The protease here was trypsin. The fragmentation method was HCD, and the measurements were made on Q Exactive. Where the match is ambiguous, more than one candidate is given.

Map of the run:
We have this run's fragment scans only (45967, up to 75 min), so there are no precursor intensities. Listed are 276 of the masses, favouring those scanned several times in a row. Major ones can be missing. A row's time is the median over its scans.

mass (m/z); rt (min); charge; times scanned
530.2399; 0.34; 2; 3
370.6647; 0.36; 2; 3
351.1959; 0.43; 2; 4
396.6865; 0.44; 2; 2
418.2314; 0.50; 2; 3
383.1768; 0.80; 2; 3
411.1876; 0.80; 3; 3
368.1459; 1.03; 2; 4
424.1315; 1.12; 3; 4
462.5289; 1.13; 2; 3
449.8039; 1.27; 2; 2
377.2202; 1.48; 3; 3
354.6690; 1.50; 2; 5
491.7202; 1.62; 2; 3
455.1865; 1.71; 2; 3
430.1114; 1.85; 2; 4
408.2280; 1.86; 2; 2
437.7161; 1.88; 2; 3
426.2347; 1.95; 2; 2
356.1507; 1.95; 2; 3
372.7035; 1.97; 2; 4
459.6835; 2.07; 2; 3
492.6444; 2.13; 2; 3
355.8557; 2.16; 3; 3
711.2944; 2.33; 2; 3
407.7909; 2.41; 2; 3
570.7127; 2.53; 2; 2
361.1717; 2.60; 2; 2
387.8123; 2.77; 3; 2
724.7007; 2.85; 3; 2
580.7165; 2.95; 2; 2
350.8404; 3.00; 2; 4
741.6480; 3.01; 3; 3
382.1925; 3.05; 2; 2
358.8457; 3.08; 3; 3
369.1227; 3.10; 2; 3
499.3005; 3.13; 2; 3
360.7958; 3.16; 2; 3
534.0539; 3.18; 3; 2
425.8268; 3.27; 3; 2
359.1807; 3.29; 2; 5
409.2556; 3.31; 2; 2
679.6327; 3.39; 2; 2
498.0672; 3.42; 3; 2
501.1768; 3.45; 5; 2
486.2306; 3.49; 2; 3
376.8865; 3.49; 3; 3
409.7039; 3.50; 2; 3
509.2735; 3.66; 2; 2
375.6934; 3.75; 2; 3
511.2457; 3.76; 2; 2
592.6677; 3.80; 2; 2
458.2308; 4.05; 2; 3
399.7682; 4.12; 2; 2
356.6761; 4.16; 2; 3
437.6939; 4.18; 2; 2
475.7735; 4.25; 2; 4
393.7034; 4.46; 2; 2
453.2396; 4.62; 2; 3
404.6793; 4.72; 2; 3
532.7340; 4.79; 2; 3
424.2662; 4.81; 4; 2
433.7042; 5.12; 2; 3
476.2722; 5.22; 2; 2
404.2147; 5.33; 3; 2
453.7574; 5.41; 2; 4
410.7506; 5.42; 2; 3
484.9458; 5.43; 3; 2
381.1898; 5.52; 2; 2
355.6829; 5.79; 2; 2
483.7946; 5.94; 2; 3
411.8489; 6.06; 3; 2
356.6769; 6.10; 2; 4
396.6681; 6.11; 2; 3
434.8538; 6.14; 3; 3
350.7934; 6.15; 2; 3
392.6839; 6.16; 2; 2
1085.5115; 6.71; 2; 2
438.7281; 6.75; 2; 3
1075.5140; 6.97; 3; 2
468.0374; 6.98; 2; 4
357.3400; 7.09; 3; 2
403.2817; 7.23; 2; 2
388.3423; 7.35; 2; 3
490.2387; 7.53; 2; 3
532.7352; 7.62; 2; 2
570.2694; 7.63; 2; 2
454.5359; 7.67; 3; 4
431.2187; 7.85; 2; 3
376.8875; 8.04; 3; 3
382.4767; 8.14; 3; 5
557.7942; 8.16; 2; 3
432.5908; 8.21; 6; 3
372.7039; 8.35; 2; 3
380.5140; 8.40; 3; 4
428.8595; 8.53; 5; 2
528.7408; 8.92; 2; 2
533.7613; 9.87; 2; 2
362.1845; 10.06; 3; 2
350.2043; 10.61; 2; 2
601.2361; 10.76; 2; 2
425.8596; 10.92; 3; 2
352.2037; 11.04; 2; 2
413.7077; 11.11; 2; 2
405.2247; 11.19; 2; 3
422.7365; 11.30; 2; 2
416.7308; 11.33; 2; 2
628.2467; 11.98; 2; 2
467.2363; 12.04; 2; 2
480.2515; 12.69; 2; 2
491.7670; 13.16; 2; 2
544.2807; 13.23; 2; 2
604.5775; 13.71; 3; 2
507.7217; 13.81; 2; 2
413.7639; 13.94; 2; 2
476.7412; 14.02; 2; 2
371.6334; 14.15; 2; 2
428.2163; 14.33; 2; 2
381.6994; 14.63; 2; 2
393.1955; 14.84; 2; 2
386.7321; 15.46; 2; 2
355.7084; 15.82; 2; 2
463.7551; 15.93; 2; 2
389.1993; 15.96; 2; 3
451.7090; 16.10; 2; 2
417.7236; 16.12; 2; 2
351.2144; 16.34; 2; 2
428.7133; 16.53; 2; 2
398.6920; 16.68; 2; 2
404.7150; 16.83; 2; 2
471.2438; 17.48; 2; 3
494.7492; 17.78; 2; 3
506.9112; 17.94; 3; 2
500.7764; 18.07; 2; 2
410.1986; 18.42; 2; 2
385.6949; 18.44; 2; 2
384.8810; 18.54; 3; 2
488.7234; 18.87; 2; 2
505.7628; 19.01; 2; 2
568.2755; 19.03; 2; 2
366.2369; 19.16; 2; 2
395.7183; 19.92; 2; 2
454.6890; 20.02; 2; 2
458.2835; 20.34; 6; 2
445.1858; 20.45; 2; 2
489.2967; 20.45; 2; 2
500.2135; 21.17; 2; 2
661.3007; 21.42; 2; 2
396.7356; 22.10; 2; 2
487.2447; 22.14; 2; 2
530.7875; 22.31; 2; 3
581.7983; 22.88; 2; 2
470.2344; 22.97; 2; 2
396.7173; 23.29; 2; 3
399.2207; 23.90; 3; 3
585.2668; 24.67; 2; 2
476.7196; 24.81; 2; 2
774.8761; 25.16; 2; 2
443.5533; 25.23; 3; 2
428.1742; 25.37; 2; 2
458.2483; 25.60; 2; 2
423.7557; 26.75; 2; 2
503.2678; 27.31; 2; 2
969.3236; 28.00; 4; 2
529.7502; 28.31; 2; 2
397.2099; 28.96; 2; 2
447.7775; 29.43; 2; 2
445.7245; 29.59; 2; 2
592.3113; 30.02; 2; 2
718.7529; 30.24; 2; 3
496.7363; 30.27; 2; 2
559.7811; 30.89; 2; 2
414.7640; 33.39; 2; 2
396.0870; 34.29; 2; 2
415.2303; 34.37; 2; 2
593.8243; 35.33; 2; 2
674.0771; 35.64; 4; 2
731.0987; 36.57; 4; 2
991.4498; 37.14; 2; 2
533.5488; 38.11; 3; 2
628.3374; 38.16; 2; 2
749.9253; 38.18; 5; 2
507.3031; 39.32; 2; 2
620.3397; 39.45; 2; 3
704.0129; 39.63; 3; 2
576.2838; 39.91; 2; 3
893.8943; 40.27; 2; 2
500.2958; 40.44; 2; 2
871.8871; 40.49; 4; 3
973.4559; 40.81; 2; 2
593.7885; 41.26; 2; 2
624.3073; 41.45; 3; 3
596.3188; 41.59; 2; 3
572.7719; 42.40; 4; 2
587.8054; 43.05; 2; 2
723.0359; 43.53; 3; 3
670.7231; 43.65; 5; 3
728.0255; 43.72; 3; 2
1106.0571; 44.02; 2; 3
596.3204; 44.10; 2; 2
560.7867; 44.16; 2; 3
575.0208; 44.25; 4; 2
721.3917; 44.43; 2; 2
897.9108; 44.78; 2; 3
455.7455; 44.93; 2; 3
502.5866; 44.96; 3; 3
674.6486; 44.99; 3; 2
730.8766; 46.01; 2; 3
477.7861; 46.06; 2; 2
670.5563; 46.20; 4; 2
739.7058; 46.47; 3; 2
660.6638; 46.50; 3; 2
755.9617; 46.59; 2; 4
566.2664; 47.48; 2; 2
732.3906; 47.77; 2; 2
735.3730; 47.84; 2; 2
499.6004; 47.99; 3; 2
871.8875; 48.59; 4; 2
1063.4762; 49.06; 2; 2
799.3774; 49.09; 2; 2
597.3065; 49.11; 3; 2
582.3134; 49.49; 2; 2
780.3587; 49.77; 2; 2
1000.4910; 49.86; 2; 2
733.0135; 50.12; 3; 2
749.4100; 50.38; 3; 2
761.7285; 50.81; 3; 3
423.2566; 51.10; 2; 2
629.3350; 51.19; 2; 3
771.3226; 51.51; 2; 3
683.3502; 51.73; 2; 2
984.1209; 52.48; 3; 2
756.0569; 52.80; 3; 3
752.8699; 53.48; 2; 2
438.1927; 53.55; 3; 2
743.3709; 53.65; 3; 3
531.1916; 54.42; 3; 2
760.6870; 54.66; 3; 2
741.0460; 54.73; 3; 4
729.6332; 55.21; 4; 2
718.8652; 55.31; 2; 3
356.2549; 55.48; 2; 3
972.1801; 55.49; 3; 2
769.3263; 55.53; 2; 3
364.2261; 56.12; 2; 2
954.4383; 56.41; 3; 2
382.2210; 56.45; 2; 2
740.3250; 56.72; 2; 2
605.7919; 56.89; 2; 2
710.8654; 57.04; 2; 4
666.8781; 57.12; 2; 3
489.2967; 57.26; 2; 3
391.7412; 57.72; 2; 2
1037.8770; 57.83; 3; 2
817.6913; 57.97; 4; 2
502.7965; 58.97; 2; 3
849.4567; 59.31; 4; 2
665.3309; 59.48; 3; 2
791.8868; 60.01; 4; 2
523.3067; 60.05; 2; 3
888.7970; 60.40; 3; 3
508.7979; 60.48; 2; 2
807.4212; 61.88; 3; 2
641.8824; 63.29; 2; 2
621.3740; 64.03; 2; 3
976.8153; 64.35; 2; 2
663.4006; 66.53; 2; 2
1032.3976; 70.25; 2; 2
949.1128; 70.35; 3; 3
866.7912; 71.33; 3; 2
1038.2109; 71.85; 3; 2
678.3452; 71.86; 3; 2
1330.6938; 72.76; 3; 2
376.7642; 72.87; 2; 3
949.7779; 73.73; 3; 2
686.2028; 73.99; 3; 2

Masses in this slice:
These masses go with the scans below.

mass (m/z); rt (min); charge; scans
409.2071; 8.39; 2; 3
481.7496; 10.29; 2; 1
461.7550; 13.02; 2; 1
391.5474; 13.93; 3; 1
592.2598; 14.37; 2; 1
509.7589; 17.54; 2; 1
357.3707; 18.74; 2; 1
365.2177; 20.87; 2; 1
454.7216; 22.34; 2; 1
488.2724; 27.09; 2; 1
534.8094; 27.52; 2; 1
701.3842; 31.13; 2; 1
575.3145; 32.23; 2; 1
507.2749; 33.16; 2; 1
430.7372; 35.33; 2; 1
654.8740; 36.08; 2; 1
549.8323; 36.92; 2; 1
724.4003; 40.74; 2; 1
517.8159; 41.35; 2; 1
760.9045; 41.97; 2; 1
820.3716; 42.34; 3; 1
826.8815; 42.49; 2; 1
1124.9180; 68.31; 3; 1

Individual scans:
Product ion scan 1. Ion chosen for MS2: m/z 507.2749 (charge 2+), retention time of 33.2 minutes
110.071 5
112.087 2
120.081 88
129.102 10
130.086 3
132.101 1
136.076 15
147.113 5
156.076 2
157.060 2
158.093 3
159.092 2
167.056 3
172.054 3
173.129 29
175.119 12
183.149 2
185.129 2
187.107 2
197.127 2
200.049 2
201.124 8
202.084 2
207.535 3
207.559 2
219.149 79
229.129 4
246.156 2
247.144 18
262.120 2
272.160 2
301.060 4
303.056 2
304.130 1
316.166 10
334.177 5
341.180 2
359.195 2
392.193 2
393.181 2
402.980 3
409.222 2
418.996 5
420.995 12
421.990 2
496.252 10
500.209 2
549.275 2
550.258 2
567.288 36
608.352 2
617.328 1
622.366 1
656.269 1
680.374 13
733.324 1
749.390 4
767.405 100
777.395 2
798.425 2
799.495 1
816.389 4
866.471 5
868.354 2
Fragment ions: 767.405 is y7 | 120.081 is immonium F | 219.149 is a2 | 567.288 is y5 | 173.129 is int. SI-CO | 247.144 is b2 | 136.076 is immonium Y | 680.374 is y6 | 175.119 is y1 | 496.252 is y4 | 316.166 is b3-H2O | 201.124 is int. SI | 866.471 is y8 | 334.177 is b3 | 749.390 is y7-H2O | 158.093 is y1-NH3 | 550.258 is y5-NH3 | 187.107 is int. VS | 409.222 is y3 | 185.129 is int. IA | 392.193 is y3-NH3 | 272.160 is int. SIA | 112.087 is immonium R-NH3 | 246.156 is y2 | 359.195 is int. SIAS | 549.275 is y5-H2O
Proposed sequence: FVSIASYAR (secure)

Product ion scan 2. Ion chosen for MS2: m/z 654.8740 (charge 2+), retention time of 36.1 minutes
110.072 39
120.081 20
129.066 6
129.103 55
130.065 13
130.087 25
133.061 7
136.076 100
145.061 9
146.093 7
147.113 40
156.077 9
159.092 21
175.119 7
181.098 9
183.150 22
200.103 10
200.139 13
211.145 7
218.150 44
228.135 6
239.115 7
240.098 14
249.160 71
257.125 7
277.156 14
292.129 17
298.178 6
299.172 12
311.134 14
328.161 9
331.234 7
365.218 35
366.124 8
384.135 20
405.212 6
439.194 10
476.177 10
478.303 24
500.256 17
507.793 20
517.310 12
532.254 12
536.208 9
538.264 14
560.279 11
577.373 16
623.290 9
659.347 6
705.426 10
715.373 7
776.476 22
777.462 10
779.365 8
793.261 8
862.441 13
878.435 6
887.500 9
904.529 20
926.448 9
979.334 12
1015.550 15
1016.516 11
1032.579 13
Fragment ions: 136.076 is immonium Y | 249.160 is a2 | 129.103 is y1-H2O | 218.150 is y2 | 147.113 is y1 | 365.218 is y3 | 130.087 is y1-NH3 | 478.303 is y4 | 776.476 is y7 | 904.529 is y8 | 120.081 is immonium F | 292.129 is int. YQ | 577.373 is y5 | 1015.550 is y9-NH3 | 277.156 is b2 | 200.139 is y2-H2O | 1032.579 is y9 | 299.172 is int. AQV | 705.426 is y6 | 200.103 is int. QA | 328.161 is int. QQA | 887.500 is y8-NH3 | 257.125 is int. QQ | 228.135 is int. QV | 405.212 is b3
Proposed sequence: LYQQAQVIFAK (secure)

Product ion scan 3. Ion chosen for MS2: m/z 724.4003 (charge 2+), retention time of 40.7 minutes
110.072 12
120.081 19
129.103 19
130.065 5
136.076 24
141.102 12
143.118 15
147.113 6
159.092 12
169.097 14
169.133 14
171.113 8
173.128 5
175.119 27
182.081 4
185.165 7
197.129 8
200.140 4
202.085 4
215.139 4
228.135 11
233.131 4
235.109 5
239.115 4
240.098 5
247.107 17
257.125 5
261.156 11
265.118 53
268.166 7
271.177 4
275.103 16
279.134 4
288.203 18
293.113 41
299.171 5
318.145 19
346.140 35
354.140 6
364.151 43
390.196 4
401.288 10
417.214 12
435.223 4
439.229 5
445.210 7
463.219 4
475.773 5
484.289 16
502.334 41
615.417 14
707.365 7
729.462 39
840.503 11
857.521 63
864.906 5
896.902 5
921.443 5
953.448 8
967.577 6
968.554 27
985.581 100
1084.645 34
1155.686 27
Fragment ions: 985.581 is y8 | 857.521 is y7 | 265.118 is a2 | 364.151 is b3 | 293.113 is b2 | 502.334 is y4 | 729.462 is y6 | 346.140 is b3-H2O | 1084.645 is y9 | 1155.686 is y10 | 175.119 is y1 | 968.554 is y8-NH3 | 136.076 is immonium Y | 288.203 is y2 | 484.289 is y8-H2O++ | 275.103 is b2-H2O | 143.118 is int. AV-CO | 615.417 is y5 | 228.135 is int. VQ | 401.288 is y3 | 171.113 is int. AV | 197.129 is int. IT-H2O | 445.210 is b4-H2O | 967.577 is y8-H2O | 299.171 is int. AVQ | 235.109 is int. YA | 257.125 is int. QQ | 463.219 is b4 | 215.139 is int. IT | 435.223 is a4 | 200.140 is int. VQ-CO | 271.177 is y2-NH3
Proposed sequence: EYAVQQNITILR (secure)

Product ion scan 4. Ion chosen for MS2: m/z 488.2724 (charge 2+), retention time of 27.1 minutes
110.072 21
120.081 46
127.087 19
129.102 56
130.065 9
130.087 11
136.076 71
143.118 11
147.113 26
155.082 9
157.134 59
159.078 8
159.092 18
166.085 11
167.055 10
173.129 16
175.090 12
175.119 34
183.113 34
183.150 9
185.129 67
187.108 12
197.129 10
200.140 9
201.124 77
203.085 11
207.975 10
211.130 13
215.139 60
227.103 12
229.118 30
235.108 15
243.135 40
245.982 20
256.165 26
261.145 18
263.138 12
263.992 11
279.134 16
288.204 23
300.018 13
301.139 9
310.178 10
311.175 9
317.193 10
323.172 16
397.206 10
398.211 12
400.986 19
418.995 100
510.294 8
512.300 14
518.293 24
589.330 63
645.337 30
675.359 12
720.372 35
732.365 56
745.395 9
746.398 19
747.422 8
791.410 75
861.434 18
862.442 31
Fragment ions: 791.410 is y7 | 185.129 is b2 | 589.330 is y5 | 157.134 is a2 | 720.372 is y6 | 175.119 is y1 | 862.442 is y8 | 256.165 is b3 | 518.293 is y4 | 288.204 is y2
Proposed sequence: LAAMATELR (secure)

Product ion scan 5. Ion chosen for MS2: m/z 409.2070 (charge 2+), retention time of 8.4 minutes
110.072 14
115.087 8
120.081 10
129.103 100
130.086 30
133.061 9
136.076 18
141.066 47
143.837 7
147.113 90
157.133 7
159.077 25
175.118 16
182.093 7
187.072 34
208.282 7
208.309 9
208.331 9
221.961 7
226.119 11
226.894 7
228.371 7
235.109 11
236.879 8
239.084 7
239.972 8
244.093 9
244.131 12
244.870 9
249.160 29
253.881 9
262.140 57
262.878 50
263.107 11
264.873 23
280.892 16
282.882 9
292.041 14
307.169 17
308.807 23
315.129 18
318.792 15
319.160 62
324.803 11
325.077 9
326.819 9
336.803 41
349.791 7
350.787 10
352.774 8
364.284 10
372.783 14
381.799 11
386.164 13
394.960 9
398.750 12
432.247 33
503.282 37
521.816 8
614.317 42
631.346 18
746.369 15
Fragment ions: 129.103 is y1-H2O | 147.113 is y1 | 319.160 is y3 | 262.140 is y2 | 614.317 is y6-NH3 | 503.282 is y5 | 187.072 is b2 | 432.247 is y4 | 130.086 is y1-NH3 | 159.077 is a2 | 315.129 is b3 | 631.346 is y6 | 307.169 is y6-H2O++ | 746.369 is y7 | 386.164 is b4 | 244.131 is y2-H2O | 244.093 is int. DQ
Proposed sequence: ADQAIGDK (secure)

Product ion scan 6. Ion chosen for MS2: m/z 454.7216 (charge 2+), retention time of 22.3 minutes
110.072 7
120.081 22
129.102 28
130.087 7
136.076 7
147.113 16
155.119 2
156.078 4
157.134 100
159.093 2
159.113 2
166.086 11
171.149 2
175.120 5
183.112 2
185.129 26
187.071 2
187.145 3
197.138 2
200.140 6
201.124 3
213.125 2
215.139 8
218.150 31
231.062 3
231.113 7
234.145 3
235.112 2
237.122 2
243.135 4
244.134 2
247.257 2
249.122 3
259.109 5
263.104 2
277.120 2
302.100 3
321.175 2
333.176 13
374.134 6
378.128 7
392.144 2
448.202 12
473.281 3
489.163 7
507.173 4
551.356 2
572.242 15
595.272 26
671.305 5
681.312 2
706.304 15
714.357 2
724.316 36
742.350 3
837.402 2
Fragment ions: 157.134 is a2 | 724.316 is y6 | 218.150 is y2 | 129.102 is y1-H2O | 595.272 is y5 | 185.129 is b2 | 120.081 is immonium F | 147.113 is y1 | 706.304 is y6-H2O | 333.176 is y3 | 448.202 is y4 | 215.139 is int. LE-CO | 130.087 is y1-NH3 | 378.128 is int. FDD | 200.140 is y2-H2O | 374.134 is int. EFD-H2O | 259.109 is int. EF-H2O | 507.173 is int. EFDD | 243.135 is int. LE | 201.124 is y2-NH3 | 249.122 is int. EF-CO | 302.100 is int. DDA | 231.062 is int. DD | 263.104 is int. FD | 837.402 is y7 | 277.120 is int. EF | 392.144 is int. EFD | 187.071 is int. DA
Proposed sequence: ALEFDDAK (secure)

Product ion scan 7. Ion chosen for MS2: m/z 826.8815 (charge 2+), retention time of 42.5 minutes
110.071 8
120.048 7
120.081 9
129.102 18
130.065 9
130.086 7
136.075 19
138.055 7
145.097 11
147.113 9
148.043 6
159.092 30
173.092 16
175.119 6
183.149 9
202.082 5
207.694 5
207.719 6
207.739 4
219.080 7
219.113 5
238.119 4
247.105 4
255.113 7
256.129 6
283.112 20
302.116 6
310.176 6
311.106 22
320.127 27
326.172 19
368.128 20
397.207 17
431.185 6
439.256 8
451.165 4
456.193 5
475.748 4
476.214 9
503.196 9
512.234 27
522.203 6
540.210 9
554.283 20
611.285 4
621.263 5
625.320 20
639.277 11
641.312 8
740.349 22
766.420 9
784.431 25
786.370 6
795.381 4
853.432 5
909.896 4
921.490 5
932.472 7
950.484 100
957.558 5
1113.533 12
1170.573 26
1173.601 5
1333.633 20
Fragment ions: 950.484 is y8 | 320.127 is b3 | 512.234 is y4 | 1170.573 is y10 | 740.349 is y6 | 311.106 is int. M[Oxidation]Y | 368.128 is int. M[Oxidation]YG | 1333.633 is y11 | 554.283 is int. PIDID | 283.112 is int. M[Oxidation]Y-CO | 625.320 is y5 | 136.075 is immonium Y | 326.172 is int. PID | 129.102 is y1-H2O | 397.207 is y3 | 173.092 is b2 | 145.097 is a2 | 639.277 is b6-CH4SO | 147.113 is y1 | 476.214 is b5-CH4SO | 540.210 is b5 | 439.256 is int. PIDI | 641.312 is int. PIDIDS | 130.086 is y1-NH3 | 219.080 is int. AM[Oxidation] | 932.472 is y8-H2O | 522.203 is b5-H2O | 256.129 is b3-CH4SO | 302.116 is b3-H2O | 310.176 is y2 | 853.432 is y7 | 475.748 is y8++
Proposed sequence: TAM[Oxidation]YGYPIDIDSYK (secure)

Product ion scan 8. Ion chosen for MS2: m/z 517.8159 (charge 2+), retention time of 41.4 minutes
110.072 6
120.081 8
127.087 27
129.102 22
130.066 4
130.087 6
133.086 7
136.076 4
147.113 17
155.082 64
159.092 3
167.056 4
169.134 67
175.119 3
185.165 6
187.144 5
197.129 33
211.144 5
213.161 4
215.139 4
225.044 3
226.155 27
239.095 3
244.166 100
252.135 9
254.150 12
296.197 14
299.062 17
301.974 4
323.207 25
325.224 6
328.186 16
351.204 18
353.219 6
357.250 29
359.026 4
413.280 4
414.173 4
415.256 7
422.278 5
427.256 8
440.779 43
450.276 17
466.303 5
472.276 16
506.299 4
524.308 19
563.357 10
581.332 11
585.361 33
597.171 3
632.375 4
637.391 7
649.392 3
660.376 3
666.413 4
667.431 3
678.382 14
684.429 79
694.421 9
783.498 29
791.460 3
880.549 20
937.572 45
Fragment ions: 244.166 is y2 | 684.429 is y6 | 169.134 is int. PV-CO | 155.082 is b2 | 937.572 is y9 | 440.779 is y8++ | 585.361 is y5 | 197.129 is int. PV | 783.498 is y7 | 357.250 is y3 | 226.155 is y2-H2O | 127.087 is a2 | 323.207 is a4 | 129.102 is y1-H2O | 880.549 is y8 | 524.308 is int. PVVID | 351.204 is b4 | 147.113 is y1 | 450.276 is b5 | 328.186 is int. VID | 472.276 is y4 | 296.197 is int. PVV | 678.382 is b7 | 254.150 is int. GPV | 563.357 is b6 | 252.135 is b3 | 427.256 is int. VVID | 637.391 is int. PVVIDL | 185.165 is int. VI-CO | 130.087 is y1-NH3 | 353.219 is int. GPVV | 422.278 is a5 | 211.144 is int. LP | 213.161 is int. VI | 666.413 is y6-H2O | 660.376 is b7-H2O | 791.460 is b8
Proposed sequence: PGPVVIDLPK (secure)

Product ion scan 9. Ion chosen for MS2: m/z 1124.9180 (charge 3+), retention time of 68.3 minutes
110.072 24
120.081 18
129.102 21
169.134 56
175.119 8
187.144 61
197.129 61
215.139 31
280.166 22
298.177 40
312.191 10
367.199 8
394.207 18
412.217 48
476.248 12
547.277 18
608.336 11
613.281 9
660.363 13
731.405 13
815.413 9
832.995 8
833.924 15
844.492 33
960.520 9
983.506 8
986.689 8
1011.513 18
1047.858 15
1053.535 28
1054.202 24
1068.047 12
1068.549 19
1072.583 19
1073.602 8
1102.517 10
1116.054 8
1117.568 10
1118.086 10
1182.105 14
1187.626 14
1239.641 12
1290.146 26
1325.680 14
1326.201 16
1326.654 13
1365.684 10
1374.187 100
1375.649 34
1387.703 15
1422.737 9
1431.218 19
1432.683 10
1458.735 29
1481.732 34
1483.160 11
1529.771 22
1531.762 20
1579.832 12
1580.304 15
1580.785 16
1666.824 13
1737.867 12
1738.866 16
Fragment ions: 1374.187 is y27++ | 187.144 is a2 | 197.129 is b2-H2O | 412.217 is int. PVTN | 298.177 is int. PVT | 1481.732 is y29++ | 844.492 is y8 | 215.139 is b2 | 1458.735 is y14 | 1053.535 is y31+++ | 1290.146 is y25++ | 110.072 is immonium H | 1529.771 is y15 | 280.166 is int. PVT-H2O | 1072.583 is y10 | 1431.218 is y28++ | 1068.549 is y21++ isotope | 1011.513 is y20++ | 547.277 is y5 | 1738.866 is y17 isotope | 1387.703 is y13 | 833.924 is y16++ | 1182.105 is y23++ | 1187.626 is y11 | 1325.680 is y26++ | 660.363 is y6 | 731.405 is y7 | 1666.824 is y16 | 1737.867 is y17 | 1239.641 is y24++ | 476.248 is y4 | 1579.832 is y31++ | 1068.047 is y21++ | 608.336 is b6-H2O | 1365.684 is y27-NH3++ | 312.191 is b3 | 613.281 is int. PATDEV | 175.119 is y1
Proposed sequence: TLPVTNPATDEVIGQVAHAAAEDLDLALAATER (secure)

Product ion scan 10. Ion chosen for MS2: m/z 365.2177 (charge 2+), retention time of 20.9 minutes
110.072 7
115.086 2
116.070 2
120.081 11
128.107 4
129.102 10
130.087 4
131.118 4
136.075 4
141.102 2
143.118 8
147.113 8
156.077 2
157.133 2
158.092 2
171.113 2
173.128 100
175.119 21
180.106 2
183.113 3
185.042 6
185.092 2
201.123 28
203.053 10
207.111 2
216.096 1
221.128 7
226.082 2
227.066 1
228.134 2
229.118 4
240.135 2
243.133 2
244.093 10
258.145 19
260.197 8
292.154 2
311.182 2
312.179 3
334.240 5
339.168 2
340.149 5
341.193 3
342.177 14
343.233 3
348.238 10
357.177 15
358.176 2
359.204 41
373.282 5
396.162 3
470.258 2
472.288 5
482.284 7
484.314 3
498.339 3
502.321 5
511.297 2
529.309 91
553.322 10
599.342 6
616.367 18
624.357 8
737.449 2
Fragment ions: 173.128 is a2 | 529.309 is y5 | 359.204 is y3 | 201.123 is b2 | 175.119 is y1 | 258.145 is b3 | 342.177 is y3-NH3 | 143.118 is int. LG-CO | 472.288 is y4 | 183.113 is b2-H2O | 341.193 is y3-H2O | 228.134 is y4-NH3++ | 158.092 is y1-NH3 | 171.113 is int. LG | 511.297 is y5-H2O | 240.135 is b3-H2O | 185.092 is int. SP
Proposed sequence: SLGLSPR (probable)

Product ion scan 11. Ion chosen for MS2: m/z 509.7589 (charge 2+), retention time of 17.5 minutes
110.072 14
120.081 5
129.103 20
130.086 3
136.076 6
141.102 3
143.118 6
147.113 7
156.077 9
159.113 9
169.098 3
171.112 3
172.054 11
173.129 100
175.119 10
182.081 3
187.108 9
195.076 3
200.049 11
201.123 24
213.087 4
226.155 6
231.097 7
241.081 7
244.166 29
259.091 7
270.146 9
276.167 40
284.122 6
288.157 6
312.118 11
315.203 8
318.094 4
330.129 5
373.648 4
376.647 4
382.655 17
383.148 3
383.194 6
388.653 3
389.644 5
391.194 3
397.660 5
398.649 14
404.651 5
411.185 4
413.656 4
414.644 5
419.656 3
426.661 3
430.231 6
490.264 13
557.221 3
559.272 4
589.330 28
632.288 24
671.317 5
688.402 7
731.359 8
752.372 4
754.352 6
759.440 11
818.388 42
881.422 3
Fragment ions: 173.129 is a2 | 818.388 is y8 | 244.166 is y2 | 201.123 is b2 | 632.288 is y6 | 129.103 is y1-H2O | 187.108 is int. SV | 270.146 is b3-H2O | 159.113 is int. SV-CO | 315.203 is y3 | 731.359 is y7 | 147.113 is y1 | 430.231 is y4 | 226.155 is y2-H2O | 288.157 is b3 | 284.122 is int. DAP | 318.094 is int. SDD | 141.102 is int. AP-CO | 130.086 is y1-NH3 | 169.098 is int. AP
Proposed sequence: SLSVSDDAPK (secure)

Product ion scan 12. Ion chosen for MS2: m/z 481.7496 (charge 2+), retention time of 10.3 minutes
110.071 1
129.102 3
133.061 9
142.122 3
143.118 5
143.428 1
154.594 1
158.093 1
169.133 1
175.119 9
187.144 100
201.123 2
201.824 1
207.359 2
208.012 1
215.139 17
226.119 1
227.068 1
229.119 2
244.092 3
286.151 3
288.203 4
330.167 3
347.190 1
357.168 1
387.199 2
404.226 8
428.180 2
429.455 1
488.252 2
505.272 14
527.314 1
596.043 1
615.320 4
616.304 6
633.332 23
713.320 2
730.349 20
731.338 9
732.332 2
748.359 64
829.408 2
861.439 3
Fragment ions: 187.144 is a2 | 748.359 is y6 | 633.332 is y5 | 730.349 is y6-H2O | 215.139 is b2 | 505.272 is y4 | 731.338 is y6-NH3 | 175.119 is y1 | 404.226 is y3 | 616.304 is y5-NH3 | 615.320 is y5-H2O | 330.167 is b3 | 244.092 is int. DQ | 286.151 is y2-NH3 | 861.439 is y7 | 229.119 is int. LD | 387.199 is y3-NH3 | 201.123 is int. LD-CO | 158.093 is y1-NH3
Proposed sequence: TLDQTTQR (secure)

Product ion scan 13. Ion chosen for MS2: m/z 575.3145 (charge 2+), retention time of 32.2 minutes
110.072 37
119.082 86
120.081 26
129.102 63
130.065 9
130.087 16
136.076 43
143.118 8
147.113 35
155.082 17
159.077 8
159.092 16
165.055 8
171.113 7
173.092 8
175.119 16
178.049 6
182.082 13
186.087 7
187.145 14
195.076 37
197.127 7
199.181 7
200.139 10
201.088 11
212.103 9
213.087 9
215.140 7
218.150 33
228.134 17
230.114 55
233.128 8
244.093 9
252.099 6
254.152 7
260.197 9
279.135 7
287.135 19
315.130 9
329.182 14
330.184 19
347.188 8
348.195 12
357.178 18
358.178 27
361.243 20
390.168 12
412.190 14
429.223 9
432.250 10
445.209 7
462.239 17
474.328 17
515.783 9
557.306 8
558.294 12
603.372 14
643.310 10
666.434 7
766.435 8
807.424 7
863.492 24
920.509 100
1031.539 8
Fragment ions: 920.509 is y8 | 129.102 is y1-H2O | 230.114 is b2 | 136.076 is immonium Y | 147.113 is y1 | 863.492 is y7 | 361.243 is y3 | 287.135 is b3 | 474.328 is y4 | 130.087 is y1-NH3 | 603.372 is y5 | 390.168 is int. PYE | 432.250 is y7++ | 213.087 is b2-NH3 | 515.783 is y9-H2O++ | 212.103 is b2-H2O | 260.197 is y2 | 1031.539 is y9-NH3 | 766.435 is y6
Proposed sequence: TQGPYELTLK (secure)

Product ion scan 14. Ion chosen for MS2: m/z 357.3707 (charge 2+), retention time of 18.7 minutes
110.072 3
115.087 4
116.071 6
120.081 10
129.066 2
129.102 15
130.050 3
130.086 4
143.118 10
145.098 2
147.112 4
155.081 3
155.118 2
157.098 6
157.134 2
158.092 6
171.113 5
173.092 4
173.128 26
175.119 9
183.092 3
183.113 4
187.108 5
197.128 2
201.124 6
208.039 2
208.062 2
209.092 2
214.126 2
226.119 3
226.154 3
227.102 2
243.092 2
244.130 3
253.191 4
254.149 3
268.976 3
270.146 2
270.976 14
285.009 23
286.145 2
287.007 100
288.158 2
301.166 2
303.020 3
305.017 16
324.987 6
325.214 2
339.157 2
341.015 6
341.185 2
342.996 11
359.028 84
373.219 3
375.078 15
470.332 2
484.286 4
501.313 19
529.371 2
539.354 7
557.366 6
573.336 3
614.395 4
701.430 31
Fragment ions: nothing assigned
Proposed sequence: unknown

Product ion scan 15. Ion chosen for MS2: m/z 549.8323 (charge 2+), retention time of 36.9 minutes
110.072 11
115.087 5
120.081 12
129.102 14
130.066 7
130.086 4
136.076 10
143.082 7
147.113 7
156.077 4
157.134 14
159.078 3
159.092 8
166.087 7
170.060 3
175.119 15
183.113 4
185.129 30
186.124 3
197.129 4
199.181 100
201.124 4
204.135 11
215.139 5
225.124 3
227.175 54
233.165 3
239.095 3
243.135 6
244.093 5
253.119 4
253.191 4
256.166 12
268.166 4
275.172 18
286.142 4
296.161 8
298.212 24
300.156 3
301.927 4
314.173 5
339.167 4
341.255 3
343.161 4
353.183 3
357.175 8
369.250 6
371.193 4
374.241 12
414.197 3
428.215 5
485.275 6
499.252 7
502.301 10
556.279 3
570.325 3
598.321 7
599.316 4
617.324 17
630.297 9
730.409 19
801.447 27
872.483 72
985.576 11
Fragment ions: 199.181 is a2 | 872.483 is y9 | 227.175 is b2 | 185.129 is int. LA | 801.447 is y8 | 298.212 is b3 | 730.409 is y7 | 275.172 is y3 | 617.324 is y6 | 157.134 is int. LA-CO | 129.102 is y1-H2O | 374.241 is y4 | 256.166 is int. LAA | 204.135 is y2 | 985.576 is y10 | 502.301 is y5 | 357.175 is int. LDQ | 147.113 is y1 | 143.082 is int. AA | 369.250 is b4 | 485.275 is y5-NH3 | 244.093 is int. DQ | 115.087 is int. AA-CO | 428.215 is int. ALDQ | 371.193 is int. AALD | 130.086 is y1-NH3 | 343.161 is int. DQV | 599.316 is y6-H2O | 186.124 is y2-H2O | 300.156 is y6-H2O++ | 341.255 is a4 | 414.197 is int. DQVA
Proposed sequence: ILAALDQVAGK (secure)

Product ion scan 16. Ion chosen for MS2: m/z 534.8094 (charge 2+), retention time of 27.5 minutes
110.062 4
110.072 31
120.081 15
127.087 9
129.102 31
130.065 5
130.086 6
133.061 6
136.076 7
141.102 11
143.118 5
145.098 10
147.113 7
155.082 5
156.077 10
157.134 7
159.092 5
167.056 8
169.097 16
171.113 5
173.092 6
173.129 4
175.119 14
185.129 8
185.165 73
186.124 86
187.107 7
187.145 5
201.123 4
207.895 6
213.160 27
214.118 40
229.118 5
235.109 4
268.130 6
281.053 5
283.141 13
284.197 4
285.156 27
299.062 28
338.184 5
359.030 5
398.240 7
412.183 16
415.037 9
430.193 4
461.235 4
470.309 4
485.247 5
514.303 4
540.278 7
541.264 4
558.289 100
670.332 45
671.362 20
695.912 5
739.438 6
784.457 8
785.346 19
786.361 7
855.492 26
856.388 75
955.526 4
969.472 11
Fragment ions: 558.289 is y5 | 186.124 is a2 | 214.118 is b2 | 129.102 is y1-H2O | 285.156 is b3 | 855.492 is y8 | 412.183 is int. PGQE | 283.141 is int. PGQ | 784.457 is y7 | 147.113 is y1 | 398.240 is b4 | 540.278 is y5-H2O | 130.086 is y1-NH3 | 268.130 is b3-NH3 | 284.197 is int. VAL | 541.264 is y5-NH3 | 461.235 is y4
Proposed sequence: NVALIPGQEK (secure)

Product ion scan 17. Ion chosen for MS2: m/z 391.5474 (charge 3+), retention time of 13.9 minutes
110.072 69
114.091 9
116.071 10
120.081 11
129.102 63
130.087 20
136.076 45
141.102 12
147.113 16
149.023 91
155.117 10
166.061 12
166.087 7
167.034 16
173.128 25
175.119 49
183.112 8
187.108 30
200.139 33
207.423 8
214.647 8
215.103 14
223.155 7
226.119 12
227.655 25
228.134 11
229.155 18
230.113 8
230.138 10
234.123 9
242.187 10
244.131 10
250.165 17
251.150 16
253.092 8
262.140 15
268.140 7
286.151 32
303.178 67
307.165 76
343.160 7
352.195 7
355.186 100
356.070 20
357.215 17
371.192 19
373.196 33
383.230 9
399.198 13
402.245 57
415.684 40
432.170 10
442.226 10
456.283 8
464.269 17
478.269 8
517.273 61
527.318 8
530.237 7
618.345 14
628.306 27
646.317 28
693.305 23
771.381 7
Fragment ions: 303.178 is y2 | 517.273 is y4 | 402.245 is y3 | 175.119 is y1 | 286.151 is y2-NH3 | 646.317 is y5 | 628.306 is y5-H2O | 357.215 is b3 | 242.187 is b2 | 456.283 is b4 | 527.318 is b5 | 343.160 is int. DVQ | 771.381 is b7
Proposed sequence: LKDVAEDVQR (secure)

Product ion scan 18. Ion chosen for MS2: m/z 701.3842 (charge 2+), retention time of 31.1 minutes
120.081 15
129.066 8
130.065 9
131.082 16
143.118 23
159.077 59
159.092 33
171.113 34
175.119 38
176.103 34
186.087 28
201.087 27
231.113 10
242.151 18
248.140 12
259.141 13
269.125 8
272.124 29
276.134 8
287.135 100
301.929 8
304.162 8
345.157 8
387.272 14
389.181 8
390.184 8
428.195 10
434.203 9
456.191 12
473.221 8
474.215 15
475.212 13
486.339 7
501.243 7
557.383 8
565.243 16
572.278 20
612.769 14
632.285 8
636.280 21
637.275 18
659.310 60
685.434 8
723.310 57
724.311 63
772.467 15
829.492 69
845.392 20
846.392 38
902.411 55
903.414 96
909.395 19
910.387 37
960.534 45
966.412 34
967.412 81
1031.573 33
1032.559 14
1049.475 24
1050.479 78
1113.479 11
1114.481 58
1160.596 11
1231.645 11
Fragment ions: 287.135 is int. SQA | 829.492 is y8 | 960.534 is y9 | 175.119 is y1 | 171.113 is b2 | 1031.573 is y10 | 272.124 is int. AEA | 143.118 is a2 | 845.392 is b9 | 242.151 is b3 | 772.467 is y7 | 387.272 is y3 | 1160.596 is y11 | 1231.645 is y12 | 269.125 is int. SQA-H2O | 685.434 is y6 | 557.383 is y5 | 486.339 is y4
Proposed sequence: AVAEAMGSQAVIVR (secure)

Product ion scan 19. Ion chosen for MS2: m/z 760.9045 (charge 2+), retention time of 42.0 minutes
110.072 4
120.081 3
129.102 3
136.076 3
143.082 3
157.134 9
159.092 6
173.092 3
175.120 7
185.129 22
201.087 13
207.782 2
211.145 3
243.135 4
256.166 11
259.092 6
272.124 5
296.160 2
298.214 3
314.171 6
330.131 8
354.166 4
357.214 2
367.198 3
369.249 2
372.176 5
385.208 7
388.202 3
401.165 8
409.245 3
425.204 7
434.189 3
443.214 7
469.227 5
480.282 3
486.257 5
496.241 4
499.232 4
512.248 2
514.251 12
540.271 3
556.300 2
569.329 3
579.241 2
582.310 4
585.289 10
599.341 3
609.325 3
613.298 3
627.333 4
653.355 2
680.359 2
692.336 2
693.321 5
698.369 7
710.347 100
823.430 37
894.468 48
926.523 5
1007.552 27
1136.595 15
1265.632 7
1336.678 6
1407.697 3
Fragment ions: 710.347 is y6 | 894.468 is y8 | 823.430 is y7 | 1007.552 is y9 | 185.129 is b2 | 1136.595 is y10 | 201.087 is int. AE | 514.251 is b5 | 256.166 is b3 | 157.134 is a2 | 401.165 is int. AAEE | 330.131 is int. AEE | 1265.632 is y11 | 385.208 is b4 | 443.214 is int. AEEL | 175.120 is y1 | 698.369 is b7 | 1336.678 is y12 | 314.171 is int. ELA | 259.092 is int. EE | 272.124 is int. AAE | 372.176 is int. EEL | 693.321 is y6-NH3 | 486.257 is a5 | 627.333 is b6 | 354.166 is int. EEL-H2O | 243.135 is int. EL | 496.241 is b5-H2O | 367.198 is b4-H2O | 1407.697 is y13 | 143.082 is int. AA | 136.076 is immonium Y | 599.341 is a6 | 211.145 is int. LP | 173.092 is int. AE-CO | 298.214 is int. LAL | 613.298 is y5 | 609.325 is b6-H2O | 296.160 is int. ELA-H2O | 357.214 is a4 | 512.248 is y4 | 680.359 is b7-H2O | 692.336 is y6-H2O
Proposed sequence: LAAEELALPTSSYR (secure)

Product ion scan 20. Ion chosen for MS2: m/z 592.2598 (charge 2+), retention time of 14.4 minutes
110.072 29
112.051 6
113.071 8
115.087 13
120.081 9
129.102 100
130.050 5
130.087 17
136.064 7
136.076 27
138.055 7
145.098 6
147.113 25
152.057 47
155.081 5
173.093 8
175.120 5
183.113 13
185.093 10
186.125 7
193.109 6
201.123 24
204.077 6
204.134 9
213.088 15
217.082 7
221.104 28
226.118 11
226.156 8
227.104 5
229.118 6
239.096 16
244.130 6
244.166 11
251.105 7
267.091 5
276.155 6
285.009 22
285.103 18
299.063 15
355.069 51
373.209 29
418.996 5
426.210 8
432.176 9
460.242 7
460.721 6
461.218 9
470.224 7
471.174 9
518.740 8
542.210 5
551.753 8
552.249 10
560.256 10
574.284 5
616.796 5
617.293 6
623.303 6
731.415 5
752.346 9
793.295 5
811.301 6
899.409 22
Fragment ions: 129.102 is y1-H2O | 110.072 is immonium H | 373.209 is y3 | 221.104 is b2-CH4SO | 136.076 is immonium Y | 147.113 is y1 | 899.409 is y7 | 285.103 is b2 | 130.087 is y1-NH3 | 560.256 is parent-CH4SO++ | 120.081 is immonium F | 752.346 is y6 | 518.740 is y8++ | 460.242 is y4 | 811.301 is b6 | 623.303 is y5 | 276.155 is y2 | 267.091 is b2-H2O | 793.295 is b6-H2O
Proposed sequence: M[Oxidation]HFEYSPEK (secure)

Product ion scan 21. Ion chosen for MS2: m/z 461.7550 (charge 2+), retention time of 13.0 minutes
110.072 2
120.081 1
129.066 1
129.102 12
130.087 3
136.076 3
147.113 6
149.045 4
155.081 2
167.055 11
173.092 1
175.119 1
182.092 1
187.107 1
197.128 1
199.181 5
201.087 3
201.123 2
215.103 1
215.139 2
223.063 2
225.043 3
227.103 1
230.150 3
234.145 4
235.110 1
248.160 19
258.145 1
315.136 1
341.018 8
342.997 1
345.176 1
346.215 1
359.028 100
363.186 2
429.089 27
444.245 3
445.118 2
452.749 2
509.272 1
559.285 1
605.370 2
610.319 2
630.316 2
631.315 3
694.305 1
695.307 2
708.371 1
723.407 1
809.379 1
Fragment ions: 129.102 is y1-H2O | 147.113 is y1 | 631.315 is b6-NH3 | 130.087 is y1-NH3 | 136.076 is immonium Y | 452.749 is parent-H2O++ | 630.316 is b6-H2O | 610.319 is y5 | 258.145 is y2-NH3 | 509.272 is y4 | 182.092 is b2-H2O | 559.285 is b5-H2O | 346.215 is y3 | 723.407 is y6
Proposed sequence: QALTYAQK (probable)

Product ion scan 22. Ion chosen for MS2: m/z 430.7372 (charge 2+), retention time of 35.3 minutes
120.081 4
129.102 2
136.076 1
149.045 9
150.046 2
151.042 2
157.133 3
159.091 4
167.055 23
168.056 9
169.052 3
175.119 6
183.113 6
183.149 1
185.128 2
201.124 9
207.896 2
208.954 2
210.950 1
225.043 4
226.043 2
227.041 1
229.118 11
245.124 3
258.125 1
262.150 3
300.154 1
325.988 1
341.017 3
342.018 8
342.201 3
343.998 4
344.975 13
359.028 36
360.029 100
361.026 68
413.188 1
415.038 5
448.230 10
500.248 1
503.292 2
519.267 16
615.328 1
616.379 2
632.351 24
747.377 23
Fragment ions: 632.351 is y5 | 747.377 is y6 | 519.267 is y4 | 229.118 is b2 | 448.230 is y3 | 201.124 is a2 | 175.119 is y1 | 159.091 is immonium W | 262.150 is y2 | 245.124 is y2-NH3 | 342.201 is b3 | 615.328 is y5-NH3 | 300.154 is int. DLA
Proposed sequence: IDLAWSR (secure)

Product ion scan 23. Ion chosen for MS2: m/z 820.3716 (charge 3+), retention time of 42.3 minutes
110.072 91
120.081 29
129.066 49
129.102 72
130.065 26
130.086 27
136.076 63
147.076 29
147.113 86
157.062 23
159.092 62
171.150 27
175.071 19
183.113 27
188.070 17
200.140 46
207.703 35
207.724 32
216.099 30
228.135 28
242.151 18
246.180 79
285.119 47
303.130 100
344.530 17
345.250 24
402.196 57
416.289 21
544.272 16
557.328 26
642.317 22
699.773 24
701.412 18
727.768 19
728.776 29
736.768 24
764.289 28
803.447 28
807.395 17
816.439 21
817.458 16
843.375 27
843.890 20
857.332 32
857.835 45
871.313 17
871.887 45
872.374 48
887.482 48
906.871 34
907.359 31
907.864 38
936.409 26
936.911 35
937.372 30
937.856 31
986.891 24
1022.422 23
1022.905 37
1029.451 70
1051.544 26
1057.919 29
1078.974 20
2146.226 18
Fragment ions: 303.130 is b3 | 110.072 is immonium H | 147.113 is y1 | 246.180 is y2 | 129.102 is y1-H2O | 1029.451 is y18++ | 136.076 is immonium Y | 159.092 is immonium W | 402.196 is b4 | 887.482 is y9 | 285.119 is b3-H2O | 200.140 is int. QV-CO | 871.887 is y16++ | 936.911 is y17++ isotope | 937.372 is b16++ | 216.099 is int. SQ | 1057.919 is b19++ | 147.076 is a2 | 228.135 is int. QV | 130.086 is y1-NH3 | 843.375 is y15++ | 936.409 is y17++ | 986.891 is b17++ | 345.250 is y3 | 157.062 is b2-H2O | 1022.422 is b18++ | 416.289 is y4 | 816.439 is y8 | 1078.974 is y19++ | 175.071 is b2 | 242.151 is int. VAA | 701.412 is y7
Proposed sequence: SSQVWEGHDMDHYADDVAAVVK (secure)

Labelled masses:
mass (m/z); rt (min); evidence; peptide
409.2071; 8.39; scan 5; ADQAIGDK
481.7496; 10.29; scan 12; TLDQTTQR
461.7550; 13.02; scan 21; QALTYAQK
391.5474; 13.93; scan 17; LKDVAEDVQR
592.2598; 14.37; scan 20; M[Oxidation]HFEYSPEK
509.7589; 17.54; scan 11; SLSVSDDAPK
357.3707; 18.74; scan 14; no label
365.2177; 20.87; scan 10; SLGLSPR
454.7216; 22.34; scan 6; ALEFDDAK
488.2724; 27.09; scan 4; LAAMATELR
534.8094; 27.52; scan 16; NVALIPGQEK
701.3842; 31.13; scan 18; AVAEAMGSQAVIVR
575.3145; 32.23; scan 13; TQGPYELTLK
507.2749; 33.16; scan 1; FVSIASYAR
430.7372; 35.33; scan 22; IDLAWSR
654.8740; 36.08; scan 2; LYQQAQVIFAK
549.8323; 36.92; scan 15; ILAALDQVAGK
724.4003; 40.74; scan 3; EYAVQQNITILR
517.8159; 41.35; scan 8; PGPVVIDLPK
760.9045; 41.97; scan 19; LAAEELALPTSSYR
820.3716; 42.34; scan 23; SSQVWEGHDMDHYADDVAAVVK
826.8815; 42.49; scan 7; TAM[Oxidation]YGYPIDIDSYK
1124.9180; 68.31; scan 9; TLPVTNPATDEVIGQVAHAAAEDLDLALAATER